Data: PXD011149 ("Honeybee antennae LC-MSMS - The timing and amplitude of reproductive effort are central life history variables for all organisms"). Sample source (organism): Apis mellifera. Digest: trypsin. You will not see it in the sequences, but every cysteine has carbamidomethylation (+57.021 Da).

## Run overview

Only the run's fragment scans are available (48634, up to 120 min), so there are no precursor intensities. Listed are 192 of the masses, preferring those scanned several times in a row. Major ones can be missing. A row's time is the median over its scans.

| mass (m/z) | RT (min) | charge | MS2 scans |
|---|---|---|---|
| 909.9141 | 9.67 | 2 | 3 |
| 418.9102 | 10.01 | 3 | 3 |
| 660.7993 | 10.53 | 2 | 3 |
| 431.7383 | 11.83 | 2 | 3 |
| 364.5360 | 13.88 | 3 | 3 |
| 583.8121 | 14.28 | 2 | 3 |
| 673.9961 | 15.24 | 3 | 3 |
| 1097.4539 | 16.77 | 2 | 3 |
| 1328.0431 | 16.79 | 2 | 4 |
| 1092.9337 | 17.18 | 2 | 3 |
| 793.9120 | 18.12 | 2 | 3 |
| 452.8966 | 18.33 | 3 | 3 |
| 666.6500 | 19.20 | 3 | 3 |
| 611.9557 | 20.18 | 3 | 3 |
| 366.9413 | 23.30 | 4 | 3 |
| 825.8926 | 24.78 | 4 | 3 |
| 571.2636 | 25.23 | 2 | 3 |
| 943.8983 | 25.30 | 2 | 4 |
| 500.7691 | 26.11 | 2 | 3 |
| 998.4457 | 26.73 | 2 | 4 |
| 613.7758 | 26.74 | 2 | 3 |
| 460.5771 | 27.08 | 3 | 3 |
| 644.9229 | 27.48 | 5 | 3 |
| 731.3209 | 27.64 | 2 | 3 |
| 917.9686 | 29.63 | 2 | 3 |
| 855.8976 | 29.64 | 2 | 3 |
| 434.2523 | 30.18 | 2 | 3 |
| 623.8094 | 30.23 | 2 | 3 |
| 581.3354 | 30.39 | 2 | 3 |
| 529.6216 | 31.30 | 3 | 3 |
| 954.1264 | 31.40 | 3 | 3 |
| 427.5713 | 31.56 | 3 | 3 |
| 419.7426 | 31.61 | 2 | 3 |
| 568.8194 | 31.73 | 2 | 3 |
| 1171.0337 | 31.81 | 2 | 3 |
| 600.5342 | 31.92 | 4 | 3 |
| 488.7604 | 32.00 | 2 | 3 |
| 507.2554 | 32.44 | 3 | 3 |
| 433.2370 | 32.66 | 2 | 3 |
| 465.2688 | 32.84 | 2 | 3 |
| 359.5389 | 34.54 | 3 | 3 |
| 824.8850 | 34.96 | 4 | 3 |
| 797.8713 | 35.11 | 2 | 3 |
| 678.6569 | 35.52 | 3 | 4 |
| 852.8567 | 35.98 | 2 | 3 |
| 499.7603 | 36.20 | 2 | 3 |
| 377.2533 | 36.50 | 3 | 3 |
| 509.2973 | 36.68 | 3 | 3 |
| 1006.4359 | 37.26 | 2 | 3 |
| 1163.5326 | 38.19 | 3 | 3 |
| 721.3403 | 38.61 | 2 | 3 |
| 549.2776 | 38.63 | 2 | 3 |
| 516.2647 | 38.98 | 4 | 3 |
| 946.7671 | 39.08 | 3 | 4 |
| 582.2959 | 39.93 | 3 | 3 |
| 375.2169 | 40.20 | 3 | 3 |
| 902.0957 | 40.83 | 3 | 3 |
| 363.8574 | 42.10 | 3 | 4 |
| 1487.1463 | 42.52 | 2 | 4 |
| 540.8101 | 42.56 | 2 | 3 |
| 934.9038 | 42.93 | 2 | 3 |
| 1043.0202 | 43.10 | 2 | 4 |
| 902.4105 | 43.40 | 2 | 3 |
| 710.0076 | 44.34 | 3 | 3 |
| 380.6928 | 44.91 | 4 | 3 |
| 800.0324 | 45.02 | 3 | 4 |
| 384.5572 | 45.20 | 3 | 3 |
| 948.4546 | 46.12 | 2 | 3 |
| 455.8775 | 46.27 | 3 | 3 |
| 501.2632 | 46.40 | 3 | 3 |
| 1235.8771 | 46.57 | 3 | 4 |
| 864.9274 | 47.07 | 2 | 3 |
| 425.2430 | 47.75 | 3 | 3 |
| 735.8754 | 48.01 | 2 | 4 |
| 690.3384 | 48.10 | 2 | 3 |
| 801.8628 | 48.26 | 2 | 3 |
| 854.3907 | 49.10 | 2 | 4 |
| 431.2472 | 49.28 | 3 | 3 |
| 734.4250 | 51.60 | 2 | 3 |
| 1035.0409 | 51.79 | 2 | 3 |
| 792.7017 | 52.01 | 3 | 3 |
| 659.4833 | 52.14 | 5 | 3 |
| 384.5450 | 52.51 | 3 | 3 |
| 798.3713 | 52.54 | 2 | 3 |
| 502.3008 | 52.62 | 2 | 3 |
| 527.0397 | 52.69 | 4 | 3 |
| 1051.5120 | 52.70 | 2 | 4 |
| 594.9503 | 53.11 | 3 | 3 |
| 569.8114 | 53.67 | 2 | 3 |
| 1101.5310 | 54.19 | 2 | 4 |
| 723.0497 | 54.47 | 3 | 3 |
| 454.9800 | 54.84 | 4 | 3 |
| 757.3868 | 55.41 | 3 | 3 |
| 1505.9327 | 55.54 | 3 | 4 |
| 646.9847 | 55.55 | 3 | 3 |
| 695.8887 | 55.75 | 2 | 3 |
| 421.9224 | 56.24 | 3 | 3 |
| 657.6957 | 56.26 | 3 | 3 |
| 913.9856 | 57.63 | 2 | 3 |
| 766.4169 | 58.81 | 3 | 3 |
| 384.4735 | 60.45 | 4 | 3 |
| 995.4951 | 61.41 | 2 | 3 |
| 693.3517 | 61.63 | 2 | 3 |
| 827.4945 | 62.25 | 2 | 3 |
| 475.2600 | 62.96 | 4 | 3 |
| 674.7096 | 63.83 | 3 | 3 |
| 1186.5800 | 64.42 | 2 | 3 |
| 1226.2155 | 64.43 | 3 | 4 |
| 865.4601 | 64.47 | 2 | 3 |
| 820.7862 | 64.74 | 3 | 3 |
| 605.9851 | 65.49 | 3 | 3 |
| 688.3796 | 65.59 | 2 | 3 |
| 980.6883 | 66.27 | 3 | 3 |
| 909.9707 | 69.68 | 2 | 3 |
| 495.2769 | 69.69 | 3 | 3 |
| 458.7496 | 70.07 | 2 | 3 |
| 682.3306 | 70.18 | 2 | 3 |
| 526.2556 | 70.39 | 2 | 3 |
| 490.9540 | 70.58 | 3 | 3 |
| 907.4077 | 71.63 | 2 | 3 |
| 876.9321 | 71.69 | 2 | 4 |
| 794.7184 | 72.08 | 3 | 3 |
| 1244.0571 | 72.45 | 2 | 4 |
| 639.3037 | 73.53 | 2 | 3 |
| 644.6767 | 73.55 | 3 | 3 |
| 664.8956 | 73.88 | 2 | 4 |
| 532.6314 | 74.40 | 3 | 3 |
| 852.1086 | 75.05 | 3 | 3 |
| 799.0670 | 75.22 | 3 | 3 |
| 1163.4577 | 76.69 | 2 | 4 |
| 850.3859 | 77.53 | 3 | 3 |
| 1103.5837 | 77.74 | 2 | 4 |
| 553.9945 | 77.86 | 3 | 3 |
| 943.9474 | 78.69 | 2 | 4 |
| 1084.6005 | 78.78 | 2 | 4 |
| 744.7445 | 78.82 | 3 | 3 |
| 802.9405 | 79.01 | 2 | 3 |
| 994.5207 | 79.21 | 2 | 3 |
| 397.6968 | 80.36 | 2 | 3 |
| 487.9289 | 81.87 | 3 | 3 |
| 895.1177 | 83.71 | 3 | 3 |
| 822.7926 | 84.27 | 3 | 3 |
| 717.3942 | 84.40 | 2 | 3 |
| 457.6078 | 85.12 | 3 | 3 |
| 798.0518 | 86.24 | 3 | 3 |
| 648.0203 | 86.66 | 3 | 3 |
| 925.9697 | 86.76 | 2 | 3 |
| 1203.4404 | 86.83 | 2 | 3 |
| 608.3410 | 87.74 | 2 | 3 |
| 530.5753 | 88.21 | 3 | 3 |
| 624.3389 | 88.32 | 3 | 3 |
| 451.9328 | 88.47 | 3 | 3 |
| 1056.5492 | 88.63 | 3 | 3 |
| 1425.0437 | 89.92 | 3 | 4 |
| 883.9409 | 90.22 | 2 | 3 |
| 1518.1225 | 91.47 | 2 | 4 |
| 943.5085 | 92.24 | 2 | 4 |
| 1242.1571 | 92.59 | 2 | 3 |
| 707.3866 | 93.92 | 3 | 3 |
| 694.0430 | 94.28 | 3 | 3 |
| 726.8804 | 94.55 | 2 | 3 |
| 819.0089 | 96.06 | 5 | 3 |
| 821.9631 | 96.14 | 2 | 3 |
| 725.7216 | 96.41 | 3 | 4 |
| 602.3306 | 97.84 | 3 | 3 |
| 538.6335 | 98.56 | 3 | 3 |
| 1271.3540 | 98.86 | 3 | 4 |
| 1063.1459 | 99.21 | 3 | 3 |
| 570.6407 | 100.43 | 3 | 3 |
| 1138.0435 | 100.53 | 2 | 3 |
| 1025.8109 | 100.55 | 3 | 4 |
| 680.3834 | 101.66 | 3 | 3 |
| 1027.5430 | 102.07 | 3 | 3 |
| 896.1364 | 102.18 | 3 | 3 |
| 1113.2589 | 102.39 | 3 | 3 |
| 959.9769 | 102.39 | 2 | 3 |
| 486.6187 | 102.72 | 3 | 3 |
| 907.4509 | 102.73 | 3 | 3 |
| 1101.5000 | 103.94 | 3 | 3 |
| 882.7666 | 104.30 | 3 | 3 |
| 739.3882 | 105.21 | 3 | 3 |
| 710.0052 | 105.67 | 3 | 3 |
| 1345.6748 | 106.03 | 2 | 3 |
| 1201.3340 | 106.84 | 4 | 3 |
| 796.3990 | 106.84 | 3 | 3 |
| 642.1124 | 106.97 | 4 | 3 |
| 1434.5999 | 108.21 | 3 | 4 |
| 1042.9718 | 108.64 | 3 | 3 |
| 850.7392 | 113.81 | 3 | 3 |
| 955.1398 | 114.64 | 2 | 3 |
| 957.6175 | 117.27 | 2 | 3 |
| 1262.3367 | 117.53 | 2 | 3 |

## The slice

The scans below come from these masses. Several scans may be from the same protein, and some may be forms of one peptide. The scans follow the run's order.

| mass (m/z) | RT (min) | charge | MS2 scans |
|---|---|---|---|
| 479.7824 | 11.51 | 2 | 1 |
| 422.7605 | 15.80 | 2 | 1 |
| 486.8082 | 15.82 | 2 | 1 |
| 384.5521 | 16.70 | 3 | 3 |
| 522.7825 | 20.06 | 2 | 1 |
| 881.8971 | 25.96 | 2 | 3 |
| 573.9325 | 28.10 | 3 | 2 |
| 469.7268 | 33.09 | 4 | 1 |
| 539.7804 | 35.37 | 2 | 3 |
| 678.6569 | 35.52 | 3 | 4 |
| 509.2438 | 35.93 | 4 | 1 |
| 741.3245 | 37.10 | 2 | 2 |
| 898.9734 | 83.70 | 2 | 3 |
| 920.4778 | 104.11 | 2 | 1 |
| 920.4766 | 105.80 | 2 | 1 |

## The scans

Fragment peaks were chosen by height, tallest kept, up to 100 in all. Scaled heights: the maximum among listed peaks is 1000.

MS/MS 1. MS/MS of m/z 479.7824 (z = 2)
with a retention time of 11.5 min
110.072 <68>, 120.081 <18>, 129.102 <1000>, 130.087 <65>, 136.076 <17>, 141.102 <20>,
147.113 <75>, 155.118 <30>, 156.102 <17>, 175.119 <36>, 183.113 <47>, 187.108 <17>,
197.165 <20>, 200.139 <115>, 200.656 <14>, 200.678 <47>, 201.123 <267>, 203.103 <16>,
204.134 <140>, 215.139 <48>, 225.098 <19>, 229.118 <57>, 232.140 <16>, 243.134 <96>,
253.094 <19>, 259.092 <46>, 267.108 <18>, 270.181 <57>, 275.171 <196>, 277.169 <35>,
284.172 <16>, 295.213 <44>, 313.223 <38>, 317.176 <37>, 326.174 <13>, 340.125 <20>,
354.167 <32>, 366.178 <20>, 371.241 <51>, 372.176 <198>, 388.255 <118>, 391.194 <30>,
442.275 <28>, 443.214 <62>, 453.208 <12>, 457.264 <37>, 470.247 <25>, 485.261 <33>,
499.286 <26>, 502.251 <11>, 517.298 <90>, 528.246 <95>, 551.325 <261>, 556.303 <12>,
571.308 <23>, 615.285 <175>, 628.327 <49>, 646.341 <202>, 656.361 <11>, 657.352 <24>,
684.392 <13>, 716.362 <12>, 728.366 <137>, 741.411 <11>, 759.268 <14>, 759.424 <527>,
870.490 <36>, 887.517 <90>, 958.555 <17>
Likeliest peptide: AKLEEIAGK
Confidence in the match: firm, 99%
Fragment matches:
m/z 129.102: y1-H2O
m/z 130.087: y1-NH3
m/z 147.113: y1
m/z 183.113: b2-NH3
m/z 187.108: y2-NH3
m/z 200.139: b2
m/z 204.134: y2
m/z 275.171: y3
m/z 295.213: b3-H2O
m/z 313.223: b3
m/z 354.167: internal LEE-H2O
m/z 372.176: internal LEE
m/z 388.255: y4
m/z 443.214: internal EEIA
m/z 485.261: internal LEEI
m/z 499.286: y5-H2O
m/z 517.298: y5
m/z 571.308: b5
m/z 628.327: y6-H2O
m/z 646.341: y6
m/z 684.392: b6
m/z 741.411: y7-H2O
m/z 759.424: y7
m/z 870.490: y8-NH3
m/z 887.517: y8
m/z 958.555: precursor

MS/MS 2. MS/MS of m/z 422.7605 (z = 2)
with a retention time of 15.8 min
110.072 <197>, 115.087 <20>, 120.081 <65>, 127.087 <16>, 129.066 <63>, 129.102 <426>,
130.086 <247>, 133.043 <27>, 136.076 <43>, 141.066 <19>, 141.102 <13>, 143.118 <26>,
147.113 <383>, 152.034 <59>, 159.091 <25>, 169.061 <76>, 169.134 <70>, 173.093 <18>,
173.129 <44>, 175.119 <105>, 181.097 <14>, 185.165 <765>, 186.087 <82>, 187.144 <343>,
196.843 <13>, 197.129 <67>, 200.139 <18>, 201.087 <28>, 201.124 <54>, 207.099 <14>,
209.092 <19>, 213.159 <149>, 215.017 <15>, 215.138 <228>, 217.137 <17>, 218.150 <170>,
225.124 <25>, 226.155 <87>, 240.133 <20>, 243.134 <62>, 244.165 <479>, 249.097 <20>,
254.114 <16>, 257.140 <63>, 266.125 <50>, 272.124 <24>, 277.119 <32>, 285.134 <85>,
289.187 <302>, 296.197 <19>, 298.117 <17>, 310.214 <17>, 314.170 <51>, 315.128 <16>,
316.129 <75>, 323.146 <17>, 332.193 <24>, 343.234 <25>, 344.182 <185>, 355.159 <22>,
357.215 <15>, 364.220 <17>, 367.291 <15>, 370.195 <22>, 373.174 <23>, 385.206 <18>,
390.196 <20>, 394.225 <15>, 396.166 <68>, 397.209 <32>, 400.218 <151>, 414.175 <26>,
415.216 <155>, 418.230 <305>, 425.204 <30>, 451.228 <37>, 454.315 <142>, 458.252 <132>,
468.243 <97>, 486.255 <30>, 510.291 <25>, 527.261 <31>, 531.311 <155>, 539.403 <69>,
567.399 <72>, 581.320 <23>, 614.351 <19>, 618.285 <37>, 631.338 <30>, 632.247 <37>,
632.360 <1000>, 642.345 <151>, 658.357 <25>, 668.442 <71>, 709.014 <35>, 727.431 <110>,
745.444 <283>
Likeliest peptide: VLTIEAAK
Confidence in the match: firm, 99%
Fragment matches:
m/z 129.102: y1-H2O
m/z 130.086: y1-NH3
m/z 147.113: y1
m/z 173.093: internal EA-CO
m/z 185.165: a2
m/z 187.144: internal LT-CO
m/z 197.129: internal LT-H2O
m/z 200.139: y2-H2O
m/z 201.087: internal EA
m/z 201.124: y2-NH3
m/z 213.159: b2
m/z 215.138: internal LT
m/z 218.150: y2
m/z 225.124: internal IE-H2O
m/z 243.134: internal IE
m/z 254.114: internal EAA-H2O
m/z 272.124: internal EAA
m/z 289.187: y3
m/z 296.197: b3-H2O
m/z 314.170: internal IEA
m/z 344.182: internal TIE
m/z 364.220: y7-H2O^2+
m/z 385.206: internal IEAA
m/z 400.218: y4-H2O
m/z 415.216: internal TIEA
m/z 418.230: y4
m/z 531.311: y5
m/z 614.351: y6-H2O
m/z 632.360: y6
m/z 727.431: y7-H2O
m/z 745.444: y7

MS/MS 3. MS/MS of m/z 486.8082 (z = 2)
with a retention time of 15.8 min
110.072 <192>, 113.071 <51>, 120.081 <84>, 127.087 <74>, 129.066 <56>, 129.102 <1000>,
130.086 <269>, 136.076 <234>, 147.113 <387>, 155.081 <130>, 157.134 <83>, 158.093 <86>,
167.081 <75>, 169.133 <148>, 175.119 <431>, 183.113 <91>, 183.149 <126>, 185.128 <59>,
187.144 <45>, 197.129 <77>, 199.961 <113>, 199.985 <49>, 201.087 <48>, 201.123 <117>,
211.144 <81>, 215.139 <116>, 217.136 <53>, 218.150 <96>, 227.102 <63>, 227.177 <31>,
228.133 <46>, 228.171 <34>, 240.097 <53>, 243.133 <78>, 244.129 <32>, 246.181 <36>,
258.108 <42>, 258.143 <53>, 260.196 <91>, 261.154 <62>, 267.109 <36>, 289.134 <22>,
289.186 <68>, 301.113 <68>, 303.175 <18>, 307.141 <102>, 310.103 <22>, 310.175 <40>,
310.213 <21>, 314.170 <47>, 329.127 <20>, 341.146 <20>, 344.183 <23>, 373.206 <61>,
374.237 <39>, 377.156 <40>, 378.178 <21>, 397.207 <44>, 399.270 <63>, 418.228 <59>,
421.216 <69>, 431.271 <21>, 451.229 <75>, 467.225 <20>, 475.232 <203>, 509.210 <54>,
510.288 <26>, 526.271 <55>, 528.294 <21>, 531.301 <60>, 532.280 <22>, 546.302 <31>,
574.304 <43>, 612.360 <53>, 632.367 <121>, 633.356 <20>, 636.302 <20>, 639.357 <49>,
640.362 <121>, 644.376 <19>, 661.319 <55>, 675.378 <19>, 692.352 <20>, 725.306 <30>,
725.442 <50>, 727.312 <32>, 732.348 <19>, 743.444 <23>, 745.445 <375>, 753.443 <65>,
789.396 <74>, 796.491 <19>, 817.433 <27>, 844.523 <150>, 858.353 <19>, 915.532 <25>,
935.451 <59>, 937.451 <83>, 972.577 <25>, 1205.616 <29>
Relative to scan 2, this peptide measures about 128.10 Da heavier. Recurring here: scan 2's y1, y2, y3, y4, y6 and y7.
Likeliest peptide: KVLTIEAAK
Confidence in the match: firm, 99%
Fragment matches:
m/z 129.102: y1-H2O
m/z 130.086: y1-NH3
m/z 147.113: y1
m/z 201.123: y2-NH3
m/z 211.144: b2-NH3
m/z 218.150: y2
m/z 228.171: b2
m/z 289.186: y3
m/z 314.170: internal IEA
m/z 344.183: internal TIE
m/z 418.228: y4
m/z 632.367: y6
m/z 745.445: y7
m/z 844.523: y8

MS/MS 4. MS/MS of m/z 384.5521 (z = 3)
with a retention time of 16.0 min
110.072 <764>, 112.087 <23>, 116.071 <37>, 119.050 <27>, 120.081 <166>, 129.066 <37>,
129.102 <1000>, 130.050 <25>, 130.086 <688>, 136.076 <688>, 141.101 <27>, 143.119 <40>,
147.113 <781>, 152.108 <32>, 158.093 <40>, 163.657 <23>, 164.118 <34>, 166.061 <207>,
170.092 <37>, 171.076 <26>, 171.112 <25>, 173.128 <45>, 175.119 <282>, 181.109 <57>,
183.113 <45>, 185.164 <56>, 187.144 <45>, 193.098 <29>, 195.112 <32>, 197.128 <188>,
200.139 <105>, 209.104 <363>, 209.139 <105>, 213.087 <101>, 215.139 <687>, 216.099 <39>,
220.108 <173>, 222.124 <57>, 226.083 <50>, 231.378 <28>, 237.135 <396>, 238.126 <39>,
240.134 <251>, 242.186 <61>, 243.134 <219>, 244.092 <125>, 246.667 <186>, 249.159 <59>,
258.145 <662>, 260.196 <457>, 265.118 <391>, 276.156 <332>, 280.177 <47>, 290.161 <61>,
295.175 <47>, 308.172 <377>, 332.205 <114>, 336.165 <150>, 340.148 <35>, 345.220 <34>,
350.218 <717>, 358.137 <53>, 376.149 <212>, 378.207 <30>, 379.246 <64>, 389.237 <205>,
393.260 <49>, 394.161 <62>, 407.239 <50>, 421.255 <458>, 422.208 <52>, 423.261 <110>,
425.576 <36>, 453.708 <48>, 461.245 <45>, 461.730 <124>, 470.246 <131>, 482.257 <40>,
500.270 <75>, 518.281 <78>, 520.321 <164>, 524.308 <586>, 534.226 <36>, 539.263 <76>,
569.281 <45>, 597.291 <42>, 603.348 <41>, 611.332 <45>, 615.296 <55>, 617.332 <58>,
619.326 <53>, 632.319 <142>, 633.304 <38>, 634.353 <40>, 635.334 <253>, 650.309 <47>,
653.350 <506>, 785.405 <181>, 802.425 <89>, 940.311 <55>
Likeliest peptide: LVHAVNEIEK
Confidence in the match: firm, 99%
Fragment matches:
m/z 110.072: H immonium
m/z 129.102: y1-H2O
m/z 130.086: y1-NH3
m/z 147.113: y1
m/z 185.164: a2
m/z 258.145: y2-H2O
m/z 276.156: y2
m/z 308.172: internal VHA
m/z 332.205: b3-H2O
m/z 350.218: b3
m/z 389.237: y3
m/z 393.260: a4
m/z 407.239: internal VHAV
m/z 421.255: b4
m/z 461.245: y8-H2O^2+
m/z 461.730: y8-NH3^2+
m/z 470.246: y8^2+
m/z 500.270: y4-H2O
m/z 518.281: y4
m/z 520.321: b5
m/z 615.296: y5-NH3
m/z 617.332: b6-NH3
m/z 632.319: y5
m/z 785.405: y7-NH3
m/z 802.425: y7

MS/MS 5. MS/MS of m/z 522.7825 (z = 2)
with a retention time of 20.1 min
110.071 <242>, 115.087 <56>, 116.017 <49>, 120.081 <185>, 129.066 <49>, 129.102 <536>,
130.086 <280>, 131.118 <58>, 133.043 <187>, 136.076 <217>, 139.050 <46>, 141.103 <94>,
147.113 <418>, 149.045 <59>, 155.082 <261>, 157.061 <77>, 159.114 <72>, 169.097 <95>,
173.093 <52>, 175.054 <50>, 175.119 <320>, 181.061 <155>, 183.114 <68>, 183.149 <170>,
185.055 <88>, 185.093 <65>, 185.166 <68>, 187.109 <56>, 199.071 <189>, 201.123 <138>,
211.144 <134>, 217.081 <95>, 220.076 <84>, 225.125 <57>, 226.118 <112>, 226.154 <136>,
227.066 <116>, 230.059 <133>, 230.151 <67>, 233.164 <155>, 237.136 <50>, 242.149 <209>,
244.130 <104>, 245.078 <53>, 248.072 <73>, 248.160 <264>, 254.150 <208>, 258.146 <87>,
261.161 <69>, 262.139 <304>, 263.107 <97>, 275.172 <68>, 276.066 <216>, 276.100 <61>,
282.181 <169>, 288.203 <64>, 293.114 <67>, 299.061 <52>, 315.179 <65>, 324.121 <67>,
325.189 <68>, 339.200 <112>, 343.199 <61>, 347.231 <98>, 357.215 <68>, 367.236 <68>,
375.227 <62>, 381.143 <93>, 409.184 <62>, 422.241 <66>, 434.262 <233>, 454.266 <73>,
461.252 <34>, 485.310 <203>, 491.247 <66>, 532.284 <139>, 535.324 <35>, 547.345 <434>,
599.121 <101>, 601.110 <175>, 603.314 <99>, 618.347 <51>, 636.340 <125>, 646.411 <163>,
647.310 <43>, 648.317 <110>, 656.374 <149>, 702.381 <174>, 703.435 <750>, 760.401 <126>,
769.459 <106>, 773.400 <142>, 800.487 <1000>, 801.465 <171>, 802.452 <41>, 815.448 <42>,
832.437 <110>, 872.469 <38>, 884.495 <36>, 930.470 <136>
Likeliest peptide: EDPGVLSVTK
Confidence in the match: firm, 99%
Fragment matches:
m/z 129.102: y1-H2O
m/z 130.086: y1-NH3
m/z 147.113: y1
m/z 217.081: a2
m/z 227.066: b2-H2O
m/z 230.151: y2-H2O
m/z 245.078: b2
m/z 248.160: y2
m/z 254.150: internal PGV
m/z 324.121: b3-H2O
m/z 347.231: y3
m/z 357.215: internal GVLS
m/z 367.236: internal PGVL
m/z 381.143: b4-H2O
m/z 434.262: y4
m/z 454.266: internal PGVLS
m/z 547.345: y5
m/z 646.411: y6
m/z 703.435: y7
m/z 800.487: y8

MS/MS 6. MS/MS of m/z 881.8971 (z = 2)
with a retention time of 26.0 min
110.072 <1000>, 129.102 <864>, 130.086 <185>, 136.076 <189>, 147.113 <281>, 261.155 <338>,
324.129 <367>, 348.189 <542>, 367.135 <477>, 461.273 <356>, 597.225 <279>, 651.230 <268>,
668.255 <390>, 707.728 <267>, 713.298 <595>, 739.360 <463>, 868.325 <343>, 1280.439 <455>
Likeliest peptide: [+43.0058]-GEHTEAEGGIYDISNK
Confidence in the match: good, 85%
Fragment matches:
m/z 110.072: H immonium
m/z 129.102: y1-H2O
m/z 130.086: y1-NH3
m/z 136.076: Y immonium
m/z 147.113: y1
m/z 261.155: y2
m/z 348.189: y3
m/z 367.135: b3
m/z 461.273: y4
m/z 597.225: b5
m/z 668.255: b6
m/z 739.360: y6

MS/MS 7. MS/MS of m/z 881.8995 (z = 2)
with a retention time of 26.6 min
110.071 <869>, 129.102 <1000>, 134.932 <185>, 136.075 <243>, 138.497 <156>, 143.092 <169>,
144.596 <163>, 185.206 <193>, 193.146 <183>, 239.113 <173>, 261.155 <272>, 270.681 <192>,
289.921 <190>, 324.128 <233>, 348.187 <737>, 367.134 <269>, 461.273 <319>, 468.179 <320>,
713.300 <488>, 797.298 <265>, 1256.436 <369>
Likeliest peptide: [+43.0058]-GEHTEAEGGIYDISNK
Confidence in the match: speculative, 30%
Fragment matches:
m/z 110.071: H immonium
m/z 129.102: y1-H2O
m/z 136.075: Y immonium
m/z 239.113: internal HT
m/z 261.155: y2
m/z 348.187: y3
m/z 367.134: b3
m/z 461.273: y4
m/z 468.179: b4
m/z 797.298: b7

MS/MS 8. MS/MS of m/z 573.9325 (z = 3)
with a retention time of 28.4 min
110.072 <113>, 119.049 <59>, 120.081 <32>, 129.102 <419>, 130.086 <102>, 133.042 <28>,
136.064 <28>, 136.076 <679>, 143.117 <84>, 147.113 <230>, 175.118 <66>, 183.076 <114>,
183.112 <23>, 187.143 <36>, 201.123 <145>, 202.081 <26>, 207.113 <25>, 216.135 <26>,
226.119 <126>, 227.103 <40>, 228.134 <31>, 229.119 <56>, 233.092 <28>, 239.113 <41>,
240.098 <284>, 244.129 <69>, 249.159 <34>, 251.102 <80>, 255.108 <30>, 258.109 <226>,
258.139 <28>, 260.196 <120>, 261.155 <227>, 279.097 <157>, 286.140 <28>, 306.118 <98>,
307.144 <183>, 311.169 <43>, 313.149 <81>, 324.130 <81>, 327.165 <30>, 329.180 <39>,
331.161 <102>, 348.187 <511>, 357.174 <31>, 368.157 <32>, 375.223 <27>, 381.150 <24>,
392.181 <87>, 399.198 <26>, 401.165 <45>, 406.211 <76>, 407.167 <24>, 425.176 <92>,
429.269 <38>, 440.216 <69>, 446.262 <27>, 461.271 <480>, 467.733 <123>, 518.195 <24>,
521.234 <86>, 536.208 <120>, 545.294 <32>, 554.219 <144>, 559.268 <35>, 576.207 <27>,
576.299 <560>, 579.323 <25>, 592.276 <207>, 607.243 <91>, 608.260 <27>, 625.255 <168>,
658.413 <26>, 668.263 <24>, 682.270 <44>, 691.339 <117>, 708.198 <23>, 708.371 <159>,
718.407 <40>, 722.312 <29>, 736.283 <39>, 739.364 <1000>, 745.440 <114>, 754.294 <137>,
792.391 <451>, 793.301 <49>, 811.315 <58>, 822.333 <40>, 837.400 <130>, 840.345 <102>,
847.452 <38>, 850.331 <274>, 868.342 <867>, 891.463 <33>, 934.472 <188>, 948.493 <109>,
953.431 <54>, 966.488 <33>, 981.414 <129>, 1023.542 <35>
Against scan 6, this peptide measures about 43.00 Da lighter. Shared peaks include that scan's y1, y2, y3, y4 and y6. Moved by the same mass: that scan's b3 to 324.130, b5 to 554.219, b6 to 625.255.
Likeliest peptide: GEHTEAEGGIYDISNK
Confidence in the match: firm, 99%
Fragment matches:
m/z 110.072: H immonium
m/z 129.102: y1-H2O
m/z 130.086: y1-NH3
m/z 136.076: Y immonium
m/z 147.113: y1
m/z 183.112: internal IS-H2O
m/z 201.123: internal IS
m/z 202.081: internal SN
m/z 228.134: internal GGI
m/z 229.119: internal DI
m/z 239.113: internal HT
m/z 240.098: internal AEG-H2O
m/z 244.129: y2-NH3
m/z 251.102: internal YD-CO
m/z 258.109: internal AEG
m/z 261.155: y2
m/z 279.097: internal YD
m/z 306.118: b3-H2O
m/z 324.130: b3
m/z 331.161: y3-NH3
m/z 348.187: y3
m/z 357.174: internal EGGI
m/z 368.157: internal EHT
m/z 392.181: internal IYD
m/z 407.167: b4-H2O
m/z 425.176: b4
m/z 461.271: y4
m/z 536.208: b5-H2O
m/z 554.219: b5
m/z 559.268: y5-NH3
m/z 576.299: y5
m/z 607.243: b6-H2O
m/z 625.255: b6
m/z 736.283: b7-H2O
m/z 739.364: y6
m/z 754.294: b7
m/z 793.301: b8-H2O
m/z 811.315: b8
m/z 840.345: a9
m/z 850.331: b9-H2O
m/z 868.342: b9
m/z 891.463: y8-H2O
m/z 953.431: a10
m/z 966.488: y9
m/z 981.414: b10

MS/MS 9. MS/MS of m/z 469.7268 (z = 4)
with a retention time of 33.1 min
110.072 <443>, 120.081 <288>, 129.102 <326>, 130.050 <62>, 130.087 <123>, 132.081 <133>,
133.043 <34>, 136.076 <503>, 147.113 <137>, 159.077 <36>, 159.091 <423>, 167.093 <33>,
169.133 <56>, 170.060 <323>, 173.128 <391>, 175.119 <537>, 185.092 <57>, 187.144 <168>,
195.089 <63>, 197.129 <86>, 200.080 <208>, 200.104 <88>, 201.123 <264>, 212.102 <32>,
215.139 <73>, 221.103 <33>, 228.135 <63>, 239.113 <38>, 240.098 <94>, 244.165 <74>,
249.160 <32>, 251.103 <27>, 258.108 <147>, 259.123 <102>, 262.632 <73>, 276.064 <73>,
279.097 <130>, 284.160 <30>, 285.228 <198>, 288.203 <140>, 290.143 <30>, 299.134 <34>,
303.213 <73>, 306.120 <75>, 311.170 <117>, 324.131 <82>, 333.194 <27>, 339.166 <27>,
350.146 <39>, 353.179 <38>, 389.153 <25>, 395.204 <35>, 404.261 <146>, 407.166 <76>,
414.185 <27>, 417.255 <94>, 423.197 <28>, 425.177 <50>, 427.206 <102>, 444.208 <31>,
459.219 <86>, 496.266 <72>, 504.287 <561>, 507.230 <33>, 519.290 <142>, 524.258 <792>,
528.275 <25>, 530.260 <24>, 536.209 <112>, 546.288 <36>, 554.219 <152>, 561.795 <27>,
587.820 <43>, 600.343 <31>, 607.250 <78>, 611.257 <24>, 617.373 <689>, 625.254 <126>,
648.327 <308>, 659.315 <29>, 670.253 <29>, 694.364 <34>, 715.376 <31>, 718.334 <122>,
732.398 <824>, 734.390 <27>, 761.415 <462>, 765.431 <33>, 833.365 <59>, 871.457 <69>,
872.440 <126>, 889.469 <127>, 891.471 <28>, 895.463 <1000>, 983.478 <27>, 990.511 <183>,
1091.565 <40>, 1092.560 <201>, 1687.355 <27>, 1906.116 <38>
Compared with scan 8, the neutral mass is about 156.10 Da heavier. Shared peaks include that scan's b3, b4, b5 and b6. Moved by the same mass: that scan's y1 to 303.213 (y2 here), y2 to 417.255 (y3 here), y3 to 504.287 (y4 here), y4 to 617.373 (y5 here), y5 to 732.398 (y6 here).
Likeliest peptide: GEHTEAEGGIYDISNKR
Confidence in the match: firm, 99%
Fragment matches:
m/z 110.072: H immonium
m/z 136.076: Y immonium
m/z 159.077: a2
m/z 175.119: y1
m/z 221.103: internal HT-H2O
m/z 228.135: internal GGI
m/z 239.113: internal HT
m/z 240.098: internal AEG-H2O
m/z 251.103: internal YD-CO
m/z 258.108: internal AEG
m/z 279.097: internal YD
m/z 303.213: y2
m/z 306.120: b3-H2O
m/z 324.131: b3
m/z 407.166: b4-H2O
m/z 417.255: y3
m/z 425.177: b4
m/z 496.266: y8-NH3^2+
m/z 504.287: y4
m/z 536.209: b5-H2O
m/z 554.219: b5
m/z 561.795: y10^2+
m/z 600.343: y5-NH3
m/z 607.250: b6-H2O
m/z 617.373: y5
m/z 625.254: b6
m/z 715.376: y6-NH3
m/z 732.398: y6
m/z 895.463: y7
Apparently also in the isolation window: ISLTTQLEDTKR, charge 3, m/z 468.93; its peaks: b2 201.123, y3 404.261, y4 519.290, y5 648.327, y6 761.415, y7 889.469, y9 1091.565

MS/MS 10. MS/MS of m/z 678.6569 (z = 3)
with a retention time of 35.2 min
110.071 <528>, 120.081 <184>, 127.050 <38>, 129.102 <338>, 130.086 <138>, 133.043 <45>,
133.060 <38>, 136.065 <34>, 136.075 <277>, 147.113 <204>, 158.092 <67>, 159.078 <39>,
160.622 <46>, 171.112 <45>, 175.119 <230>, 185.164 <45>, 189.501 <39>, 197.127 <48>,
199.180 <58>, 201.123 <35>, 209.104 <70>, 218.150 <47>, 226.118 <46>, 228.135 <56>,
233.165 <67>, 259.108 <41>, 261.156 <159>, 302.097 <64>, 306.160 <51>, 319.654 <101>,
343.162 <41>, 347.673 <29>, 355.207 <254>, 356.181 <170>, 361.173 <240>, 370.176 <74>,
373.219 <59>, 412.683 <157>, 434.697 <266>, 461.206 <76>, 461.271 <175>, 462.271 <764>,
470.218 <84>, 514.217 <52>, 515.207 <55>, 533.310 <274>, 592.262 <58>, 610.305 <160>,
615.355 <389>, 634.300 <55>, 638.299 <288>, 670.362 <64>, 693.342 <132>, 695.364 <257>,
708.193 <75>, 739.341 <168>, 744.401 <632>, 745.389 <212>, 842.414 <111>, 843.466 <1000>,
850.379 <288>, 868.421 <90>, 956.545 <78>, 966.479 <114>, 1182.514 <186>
Against scan 8, the neutral mass is about 314.17 Da heavier. Recurring here: scan 8's y1, y2, y4 and y9. Shifted by that mass: scan 8's b3 to 638.299 (b6 here), b4 to 739.341 (b7 here), b9 to 1182.514 (b12 here).
Likeliest peptide: GTRGEHTEAEGGIYDISNK
Confidence in the match: firm, 99%
Fragment matches:
m/z 110.071: H immonium
m/z 129.102: y1-H2O
m/z 130.086: y1-NH3
m/z 136.075: Y immonium
m/z 147.113: y1
m/z 158.092: b3^2+
m/z 159.078: b2
m/z 228.135: internal GGI
m/z 261.156: y2
m/z 319.654: b6^2+
m/z 361.173: b7-H2O^2+
m/z 370.176: b7^2+
m/z 434.697: b8^2+
m/z 461.206: b9-H2O^2+
m/z 461.271: y4
m/z 470.218: b9^2+
m/z 610.305: a6
m/z 638.299: b6
m/z 739.341: b7
m/z 850.379: b8-H2O
m/z 966.479: y9
m/z 1182.514: b12

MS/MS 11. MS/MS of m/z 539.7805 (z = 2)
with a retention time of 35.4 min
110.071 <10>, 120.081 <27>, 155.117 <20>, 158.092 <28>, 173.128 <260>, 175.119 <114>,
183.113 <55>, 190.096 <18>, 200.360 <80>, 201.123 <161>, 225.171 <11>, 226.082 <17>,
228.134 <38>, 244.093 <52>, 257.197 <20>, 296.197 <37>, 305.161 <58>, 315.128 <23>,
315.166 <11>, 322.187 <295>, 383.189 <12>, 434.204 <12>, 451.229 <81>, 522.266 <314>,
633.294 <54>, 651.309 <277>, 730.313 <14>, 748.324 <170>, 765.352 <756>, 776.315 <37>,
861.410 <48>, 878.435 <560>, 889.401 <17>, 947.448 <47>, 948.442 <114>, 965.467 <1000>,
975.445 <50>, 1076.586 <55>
Likeliest peptide: ISLNEAEFR
Confidence in the match: firm, 99%
Fragment matches:
m/z 120.081: F immonium
m/z 158.092: y1-NH3
m/z 173.128: a2
m/z 175.119: y1
m/z 183.113: b2-H2O
m/z 201.123: b2
m/z 226.082: internal NE-H2O
m/z 228.134: internal LN
m/z 244.093: internal NE
m/z 296.197: b3-H2O
m/z 305.161: y2-NH3
m/z 315.128: internal NEA
m/z 315.166: internal SLN
m/z 322.187: y2
m/z 434.204: y3-NH3
m/z 451.229: y3
m/z 522.266: y4
m/z 633.294: y5-H2O
m/z 651.309: y5
m/z 748.324: y6-NH3
m/z 765.352: y6
m/z 861.410: y7-NH3
m/z 878.435: y7
m/z 947.448: y8-H2O
m/z 948.442: y8-NH3
m/z 965.467: y8

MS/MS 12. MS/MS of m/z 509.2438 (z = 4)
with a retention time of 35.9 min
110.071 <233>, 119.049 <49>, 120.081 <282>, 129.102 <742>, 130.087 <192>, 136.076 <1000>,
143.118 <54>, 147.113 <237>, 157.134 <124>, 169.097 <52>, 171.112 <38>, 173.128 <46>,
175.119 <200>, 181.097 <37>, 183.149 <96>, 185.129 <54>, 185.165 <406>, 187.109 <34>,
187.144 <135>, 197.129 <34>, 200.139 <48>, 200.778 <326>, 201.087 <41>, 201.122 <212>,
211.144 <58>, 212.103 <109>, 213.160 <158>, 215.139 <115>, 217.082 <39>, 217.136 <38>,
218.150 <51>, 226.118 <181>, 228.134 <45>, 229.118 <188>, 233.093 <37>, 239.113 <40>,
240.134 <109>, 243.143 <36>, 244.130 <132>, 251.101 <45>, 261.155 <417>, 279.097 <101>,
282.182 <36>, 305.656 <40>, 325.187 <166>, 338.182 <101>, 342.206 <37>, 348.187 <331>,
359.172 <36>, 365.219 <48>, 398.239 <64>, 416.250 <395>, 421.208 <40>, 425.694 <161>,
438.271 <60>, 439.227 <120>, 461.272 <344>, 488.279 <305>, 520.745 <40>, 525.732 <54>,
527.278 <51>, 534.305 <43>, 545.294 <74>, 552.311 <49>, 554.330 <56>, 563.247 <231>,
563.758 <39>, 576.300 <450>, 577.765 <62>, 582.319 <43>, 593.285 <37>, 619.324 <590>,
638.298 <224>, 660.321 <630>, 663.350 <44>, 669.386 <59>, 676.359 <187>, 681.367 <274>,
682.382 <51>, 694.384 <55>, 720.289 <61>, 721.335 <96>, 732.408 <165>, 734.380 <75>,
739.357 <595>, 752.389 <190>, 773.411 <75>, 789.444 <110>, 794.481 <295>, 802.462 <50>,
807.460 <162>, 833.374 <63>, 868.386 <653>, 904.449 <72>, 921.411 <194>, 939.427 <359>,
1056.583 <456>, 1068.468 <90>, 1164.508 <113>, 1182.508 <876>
The same neutral mass as scan 10, in a different charge state. The peaks in common include that scan's b6, b7, b12, y1, y2 and y4.
Likeliest peptide: GTRGEHTEAEGGIYDISNK
Confidence in the match: firm, 99%
Fragment matches:
m/z 110.071: H immonium
m/z 129.102: y1-H2O
m/z 130.087: y1-NH3
m/z 136.076: Y immonium
m/z 143.118: internal GI-CO
m/z 147.113: y1
m/z 171.112: internal GI
m/z 173.128: internal IS-CO
m/z 201.087: internal EA
m/z 201.122: internal IS
m/z 228.134: internal GGI
m/z 229.118: internal DI
m/z 239.113: internal HT
m/z 243.143: y2-H2O
m/z 244.130: y2-NH3
m/z 251.101: internal YD-CO
m/z 261.155: y2
m/z 279.097: internal YD
m/z 348.187: y3
m/z 425.694: b8-H2O^2+
m/z 461.272: y4
m/z 525.732: b10-H2O^2+
m/z 563.247: b11^2+
m/z 576.300: y5
m/z 638.298: b6
m/z 721.335: b7-H2O
m/z 739.357: b7
m/z 868.386: b8
m/z 921.411: b9-H2O
m/z 939.427: b9
m/z 1068.468: b10
m/z 1164.508: b12-H2O
m/z 1182.508: b12
Apparently also in the isolation window: VLEKPNIIMGGINK, charge 3, m/z 509.30; its peaks: b2 213.160, y5 488.279, y6 619.324, y7 732.408, b7 794.481, y10 1056.583

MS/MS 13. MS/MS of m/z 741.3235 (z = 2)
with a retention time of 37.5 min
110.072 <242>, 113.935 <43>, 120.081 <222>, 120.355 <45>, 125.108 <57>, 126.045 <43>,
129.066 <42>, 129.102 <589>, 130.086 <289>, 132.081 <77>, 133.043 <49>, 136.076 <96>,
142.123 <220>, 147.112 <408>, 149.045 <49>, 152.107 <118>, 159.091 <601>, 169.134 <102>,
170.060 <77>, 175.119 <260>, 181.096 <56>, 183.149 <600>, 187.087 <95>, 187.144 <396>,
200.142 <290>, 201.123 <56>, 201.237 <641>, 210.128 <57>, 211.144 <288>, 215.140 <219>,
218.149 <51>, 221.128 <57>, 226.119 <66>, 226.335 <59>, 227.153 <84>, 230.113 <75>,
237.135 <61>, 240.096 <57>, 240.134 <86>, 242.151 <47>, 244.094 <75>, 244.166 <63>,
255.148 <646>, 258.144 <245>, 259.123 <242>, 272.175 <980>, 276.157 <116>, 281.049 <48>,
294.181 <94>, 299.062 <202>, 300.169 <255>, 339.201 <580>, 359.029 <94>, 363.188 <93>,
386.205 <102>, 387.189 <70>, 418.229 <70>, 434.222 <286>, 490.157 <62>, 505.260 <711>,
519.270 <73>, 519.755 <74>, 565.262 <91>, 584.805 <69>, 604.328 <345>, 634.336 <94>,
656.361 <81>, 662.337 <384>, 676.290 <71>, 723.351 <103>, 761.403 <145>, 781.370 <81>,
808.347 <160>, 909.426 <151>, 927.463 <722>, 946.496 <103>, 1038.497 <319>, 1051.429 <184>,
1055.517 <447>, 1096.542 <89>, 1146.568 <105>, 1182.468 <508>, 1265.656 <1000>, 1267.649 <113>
Likeliest peptide: WLMNEDQMATDK
Confidence in the match: firm, 99%
Fragment matches:
m/z 129.102: y1-H2O
m/z 130.086: y1-NH3
m/z 147.112: y1
m/z 159.091: W immonium
m/z 272.175: a2
m/z 300.169: b2
m/z 363.188: y3
m/z 434.222: y4
m/z 490.157: internal MNED
m/z 565.262: y5
m/z 676.290: y6-NH3
m/z 808.347: y7
m/z 1051.429: y9
m/z 1182.468: y10

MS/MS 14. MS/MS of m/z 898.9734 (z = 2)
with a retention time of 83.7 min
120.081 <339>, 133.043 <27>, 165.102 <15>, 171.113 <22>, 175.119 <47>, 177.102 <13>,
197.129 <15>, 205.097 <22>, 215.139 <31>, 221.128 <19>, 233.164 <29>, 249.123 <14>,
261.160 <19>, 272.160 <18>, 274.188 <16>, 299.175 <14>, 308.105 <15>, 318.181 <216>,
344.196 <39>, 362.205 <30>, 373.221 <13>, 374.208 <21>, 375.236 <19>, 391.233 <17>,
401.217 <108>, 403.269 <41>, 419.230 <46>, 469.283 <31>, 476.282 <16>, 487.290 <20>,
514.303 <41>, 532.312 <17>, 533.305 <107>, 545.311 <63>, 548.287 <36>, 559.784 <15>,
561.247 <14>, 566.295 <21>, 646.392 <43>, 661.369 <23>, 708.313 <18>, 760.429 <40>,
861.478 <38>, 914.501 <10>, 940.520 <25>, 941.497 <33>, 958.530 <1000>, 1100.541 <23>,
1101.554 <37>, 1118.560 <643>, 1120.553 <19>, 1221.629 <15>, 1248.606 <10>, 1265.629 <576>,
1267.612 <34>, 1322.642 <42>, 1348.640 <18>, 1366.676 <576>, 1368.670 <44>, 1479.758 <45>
Likeliest peptide: LGFLTFCPTNLGTTVR
Confidence in the match: firm, 99%
Fragment matches:
m/z 120.081: F immonium
m/z 133.043: C(cam) immonium
m/z 171.113: b2
m/z 175.119: y1
m/z 177.102: internal GF-CO
m/z 197.129: internal LT-H2O
m/z 205.097: internal GF
m/z 215.139: internal LT
m/z 221.128: internal TF-CO
m/z 233.164: internal FL-CO
m/z 249.123: internal TF
m/z 261.160: internal FL
m/z 272.160: internal LGT
m/z 274.188: y2
m/z 308.105: internal FC
m/z 318.181: b3
m/z 344.196: internal FLT-H2O
m/z 362.205: internal FLT
m/z 375.236: y3
m/z 419.230: internal GFLT
m/z 476.282: y4
m/z 514.303: b5-H2O
m/z 532.312: b5
m/z 533.305: y5
m/z 559.784: y10^2+
m/z 646.392: y6
m/z 661.369: b6-H2O
m/z 760.429: y7
m/z 861.478: y8
m/z 940.520: y9-H2O
m/z 941.497: y9-NH3
m/z 958.530: y9
m/z 1100.541: y10-H2O
m/z 1118.560: y10
m/z 1248.606: y11-NH3
m/z 1265.629: y11
m/z 1366.676: y12
m/z 1479.758: y13

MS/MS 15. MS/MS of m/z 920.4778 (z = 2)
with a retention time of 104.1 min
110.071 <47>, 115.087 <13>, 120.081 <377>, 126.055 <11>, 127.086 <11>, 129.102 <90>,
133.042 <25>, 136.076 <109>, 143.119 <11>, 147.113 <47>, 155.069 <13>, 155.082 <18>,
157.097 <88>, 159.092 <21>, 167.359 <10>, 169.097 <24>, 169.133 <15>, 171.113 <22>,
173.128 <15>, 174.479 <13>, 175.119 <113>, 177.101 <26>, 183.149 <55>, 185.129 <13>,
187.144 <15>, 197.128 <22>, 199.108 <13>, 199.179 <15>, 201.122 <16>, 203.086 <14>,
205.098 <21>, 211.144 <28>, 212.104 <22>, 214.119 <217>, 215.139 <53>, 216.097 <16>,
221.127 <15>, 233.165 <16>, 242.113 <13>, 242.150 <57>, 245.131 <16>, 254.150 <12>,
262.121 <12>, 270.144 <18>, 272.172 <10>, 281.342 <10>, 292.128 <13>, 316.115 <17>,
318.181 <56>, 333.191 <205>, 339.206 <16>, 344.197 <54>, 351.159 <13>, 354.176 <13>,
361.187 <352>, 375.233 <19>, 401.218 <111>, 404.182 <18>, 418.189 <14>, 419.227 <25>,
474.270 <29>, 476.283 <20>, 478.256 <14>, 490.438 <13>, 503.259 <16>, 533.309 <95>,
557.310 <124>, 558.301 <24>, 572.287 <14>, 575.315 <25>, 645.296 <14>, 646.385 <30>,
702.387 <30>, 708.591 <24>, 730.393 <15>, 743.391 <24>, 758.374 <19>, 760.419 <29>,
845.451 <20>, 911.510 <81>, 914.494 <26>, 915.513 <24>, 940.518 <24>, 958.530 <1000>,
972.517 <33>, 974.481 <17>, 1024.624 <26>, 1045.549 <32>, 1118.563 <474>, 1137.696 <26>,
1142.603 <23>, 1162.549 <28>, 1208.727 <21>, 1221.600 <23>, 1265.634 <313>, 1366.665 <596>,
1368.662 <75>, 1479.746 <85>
Compared with scan 14, this peptide measures about 43.01 Da heavier. Shared peaks include that scan's y5, y6, y7, y9, y10, y11, y12 and y13. Shifted by that mass: that scan's b2 to 214.119, b3 to 361.187, b5 to 575.315.
Likeliest peptide: [+43.0058]-LGFLTFCPTNLGTTVR
Confidence in the match: good, 90%
Fragment matches:
m/z 120.081: F immonium
m/z 129.102: a1
m/z 133.042: C(cam) immonium
m/z 143.119: internal LG-CO
m/z 157.097: b1
m/z 171.113: internal LG
m/z 173.128: internal TV-CO
m/z 175.119: y1
m/z 177.101: internal GF-CO
m/z 187.144: internal LT-CO
m/z 197.128: internal LT-H2O
m/z 199.108: internal PT
m/z 201.122: internal TV
m/z 205.098: internal GF
m/z 214.119: b2
m/z 215.139: internal LT
m/z 216.097: internal TN
m/z 318.181: internal GFL
m/z 333.191: a3
m/z 361.187: b3
m/z 375.233: y3
m/z 419.227: internal GFLT
m/z 474.270: b4
m/z 476.283: y4
m/z 533.309: y5
m/z 557.310: b5-H2O
m/z 575.315: b5
m/z 646.385: y6
m/z 743.391: y7-NH3
m/z 760.419: y7
m/z 940.518: y9-H2O
m/z 958.530: y9
m/z 1118.563: y10
m/z 1265.634: y11
m/z 1366.665: y12
m/z 1479.746: y13

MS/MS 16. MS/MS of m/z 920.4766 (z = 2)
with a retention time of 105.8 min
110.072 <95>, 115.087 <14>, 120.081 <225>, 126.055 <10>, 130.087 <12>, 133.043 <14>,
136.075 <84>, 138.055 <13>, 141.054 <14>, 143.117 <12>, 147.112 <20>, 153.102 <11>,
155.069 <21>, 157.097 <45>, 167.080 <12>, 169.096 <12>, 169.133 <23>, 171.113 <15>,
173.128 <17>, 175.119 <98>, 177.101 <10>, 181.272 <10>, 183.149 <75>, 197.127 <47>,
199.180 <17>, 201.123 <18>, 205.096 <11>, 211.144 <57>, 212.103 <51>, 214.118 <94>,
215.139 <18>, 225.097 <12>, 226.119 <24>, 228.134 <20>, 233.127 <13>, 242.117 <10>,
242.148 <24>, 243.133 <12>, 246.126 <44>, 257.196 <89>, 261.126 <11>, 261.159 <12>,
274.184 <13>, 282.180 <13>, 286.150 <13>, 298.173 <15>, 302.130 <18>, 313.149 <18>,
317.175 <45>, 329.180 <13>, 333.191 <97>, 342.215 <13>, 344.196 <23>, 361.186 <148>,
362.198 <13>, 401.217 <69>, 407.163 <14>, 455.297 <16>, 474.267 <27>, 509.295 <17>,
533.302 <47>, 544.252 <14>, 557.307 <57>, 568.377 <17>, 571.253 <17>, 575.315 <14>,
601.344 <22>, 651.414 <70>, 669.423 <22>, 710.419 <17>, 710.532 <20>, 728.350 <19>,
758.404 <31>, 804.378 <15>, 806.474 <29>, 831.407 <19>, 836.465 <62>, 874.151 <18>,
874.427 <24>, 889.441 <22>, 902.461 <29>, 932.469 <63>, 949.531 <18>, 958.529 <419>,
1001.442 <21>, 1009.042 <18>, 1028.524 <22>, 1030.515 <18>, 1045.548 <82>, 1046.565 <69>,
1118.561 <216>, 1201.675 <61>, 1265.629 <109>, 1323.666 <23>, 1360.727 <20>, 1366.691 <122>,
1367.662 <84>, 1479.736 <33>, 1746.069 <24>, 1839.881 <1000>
Same precursor as scan 15, but 2 min later. Recurring here: that scan's b3, b4, b5, y1, y5, y9, y10 and y11.
Likeliest peptide: [+43.0058]-LGFLTFCPTNLGTTVR
Confidence in the match: good, 90%
Fragment matches:
m/z 120.081: F immonium
m/z 133.043: C(cam) immonium
m/z 157.097: b1
m/z 175.119: y1
m/z 214.118: b2
m/z 274.184: y2
m/z 313.149: internal PTN
m/z 329.180: internal TNL
m/z 333.191: a3
m/z 361.186: b3
m/z 474.267: b4
m/z 533.302: y5
m/z 557.307: b5-H2O
m/z 575.315: b5
m/z 958.529: y9
m/z 1118.561: y10
m/z 1265.629: y11

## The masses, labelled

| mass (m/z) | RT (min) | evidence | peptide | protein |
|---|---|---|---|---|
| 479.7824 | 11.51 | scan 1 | AKLEEIAGK | ARGK |
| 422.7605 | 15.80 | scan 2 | VLTIEAAK | Transaldolase (A0A7M7GSI8) |
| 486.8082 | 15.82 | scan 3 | KVLTIEAAK | Transaldolase (A0A7M7GSI8) |
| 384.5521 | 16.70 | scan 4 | LVHAVNEIEK | ARGK |
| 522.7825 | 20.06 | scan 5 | EDPGVLSVTK | Transaldolase (A0A7M7GSI8) |
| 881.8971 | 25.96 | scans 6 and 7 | [+43.0058]-GEHTEAEGGIYDISNK | ARGK |
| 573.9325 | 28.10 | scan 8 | GEHTEAEGGIYDISNK | ARGK |
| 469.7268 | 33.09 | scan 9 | GEHTEAEGGIYDISNKR | ARGK |
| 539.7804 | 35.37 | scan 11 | ISLNEAEFR | Transaldolase (A0A7M7GSI8) |
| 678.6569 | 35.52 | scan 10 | GTRGEHTEAEGGIYDISNK | ARGK |
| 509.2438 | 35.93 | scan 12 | GTRGEHTEAEGGIYDISNK | ARGK |
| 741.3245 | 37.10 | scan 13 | WLMNEDQMATDK | Transaldolase (A0A7M7GSI8) |
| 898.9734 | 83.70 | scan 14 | LGFLTFCPTNLGTTVR | ARGK |
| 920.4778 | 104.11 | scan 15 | [+43.0058]-LGFLTFCPTNLGTTVR | ARGK |
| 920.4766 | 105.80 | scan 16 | [+43.0058]-LGFLTFCPTNLGTTVR | ARGK |

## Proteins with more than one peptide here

- Scans 1, 4, 6, 8, 9, 10, 12, 14, 15 and 16: 6 peptides of Arginine kinase (ARGK, O61367). These scans cover residues 245-254, 264-279, 294-302 and 309-328 of its 355 residues. Scan 7 may belong here too.
- Scans 2, 3, 5, 11 and 13: 5 peptides of Transaldolase (LOC413867, A0A7M7GSI8). These scans cover residues 240-249, 302-310 and 317-337 of its 362 residues.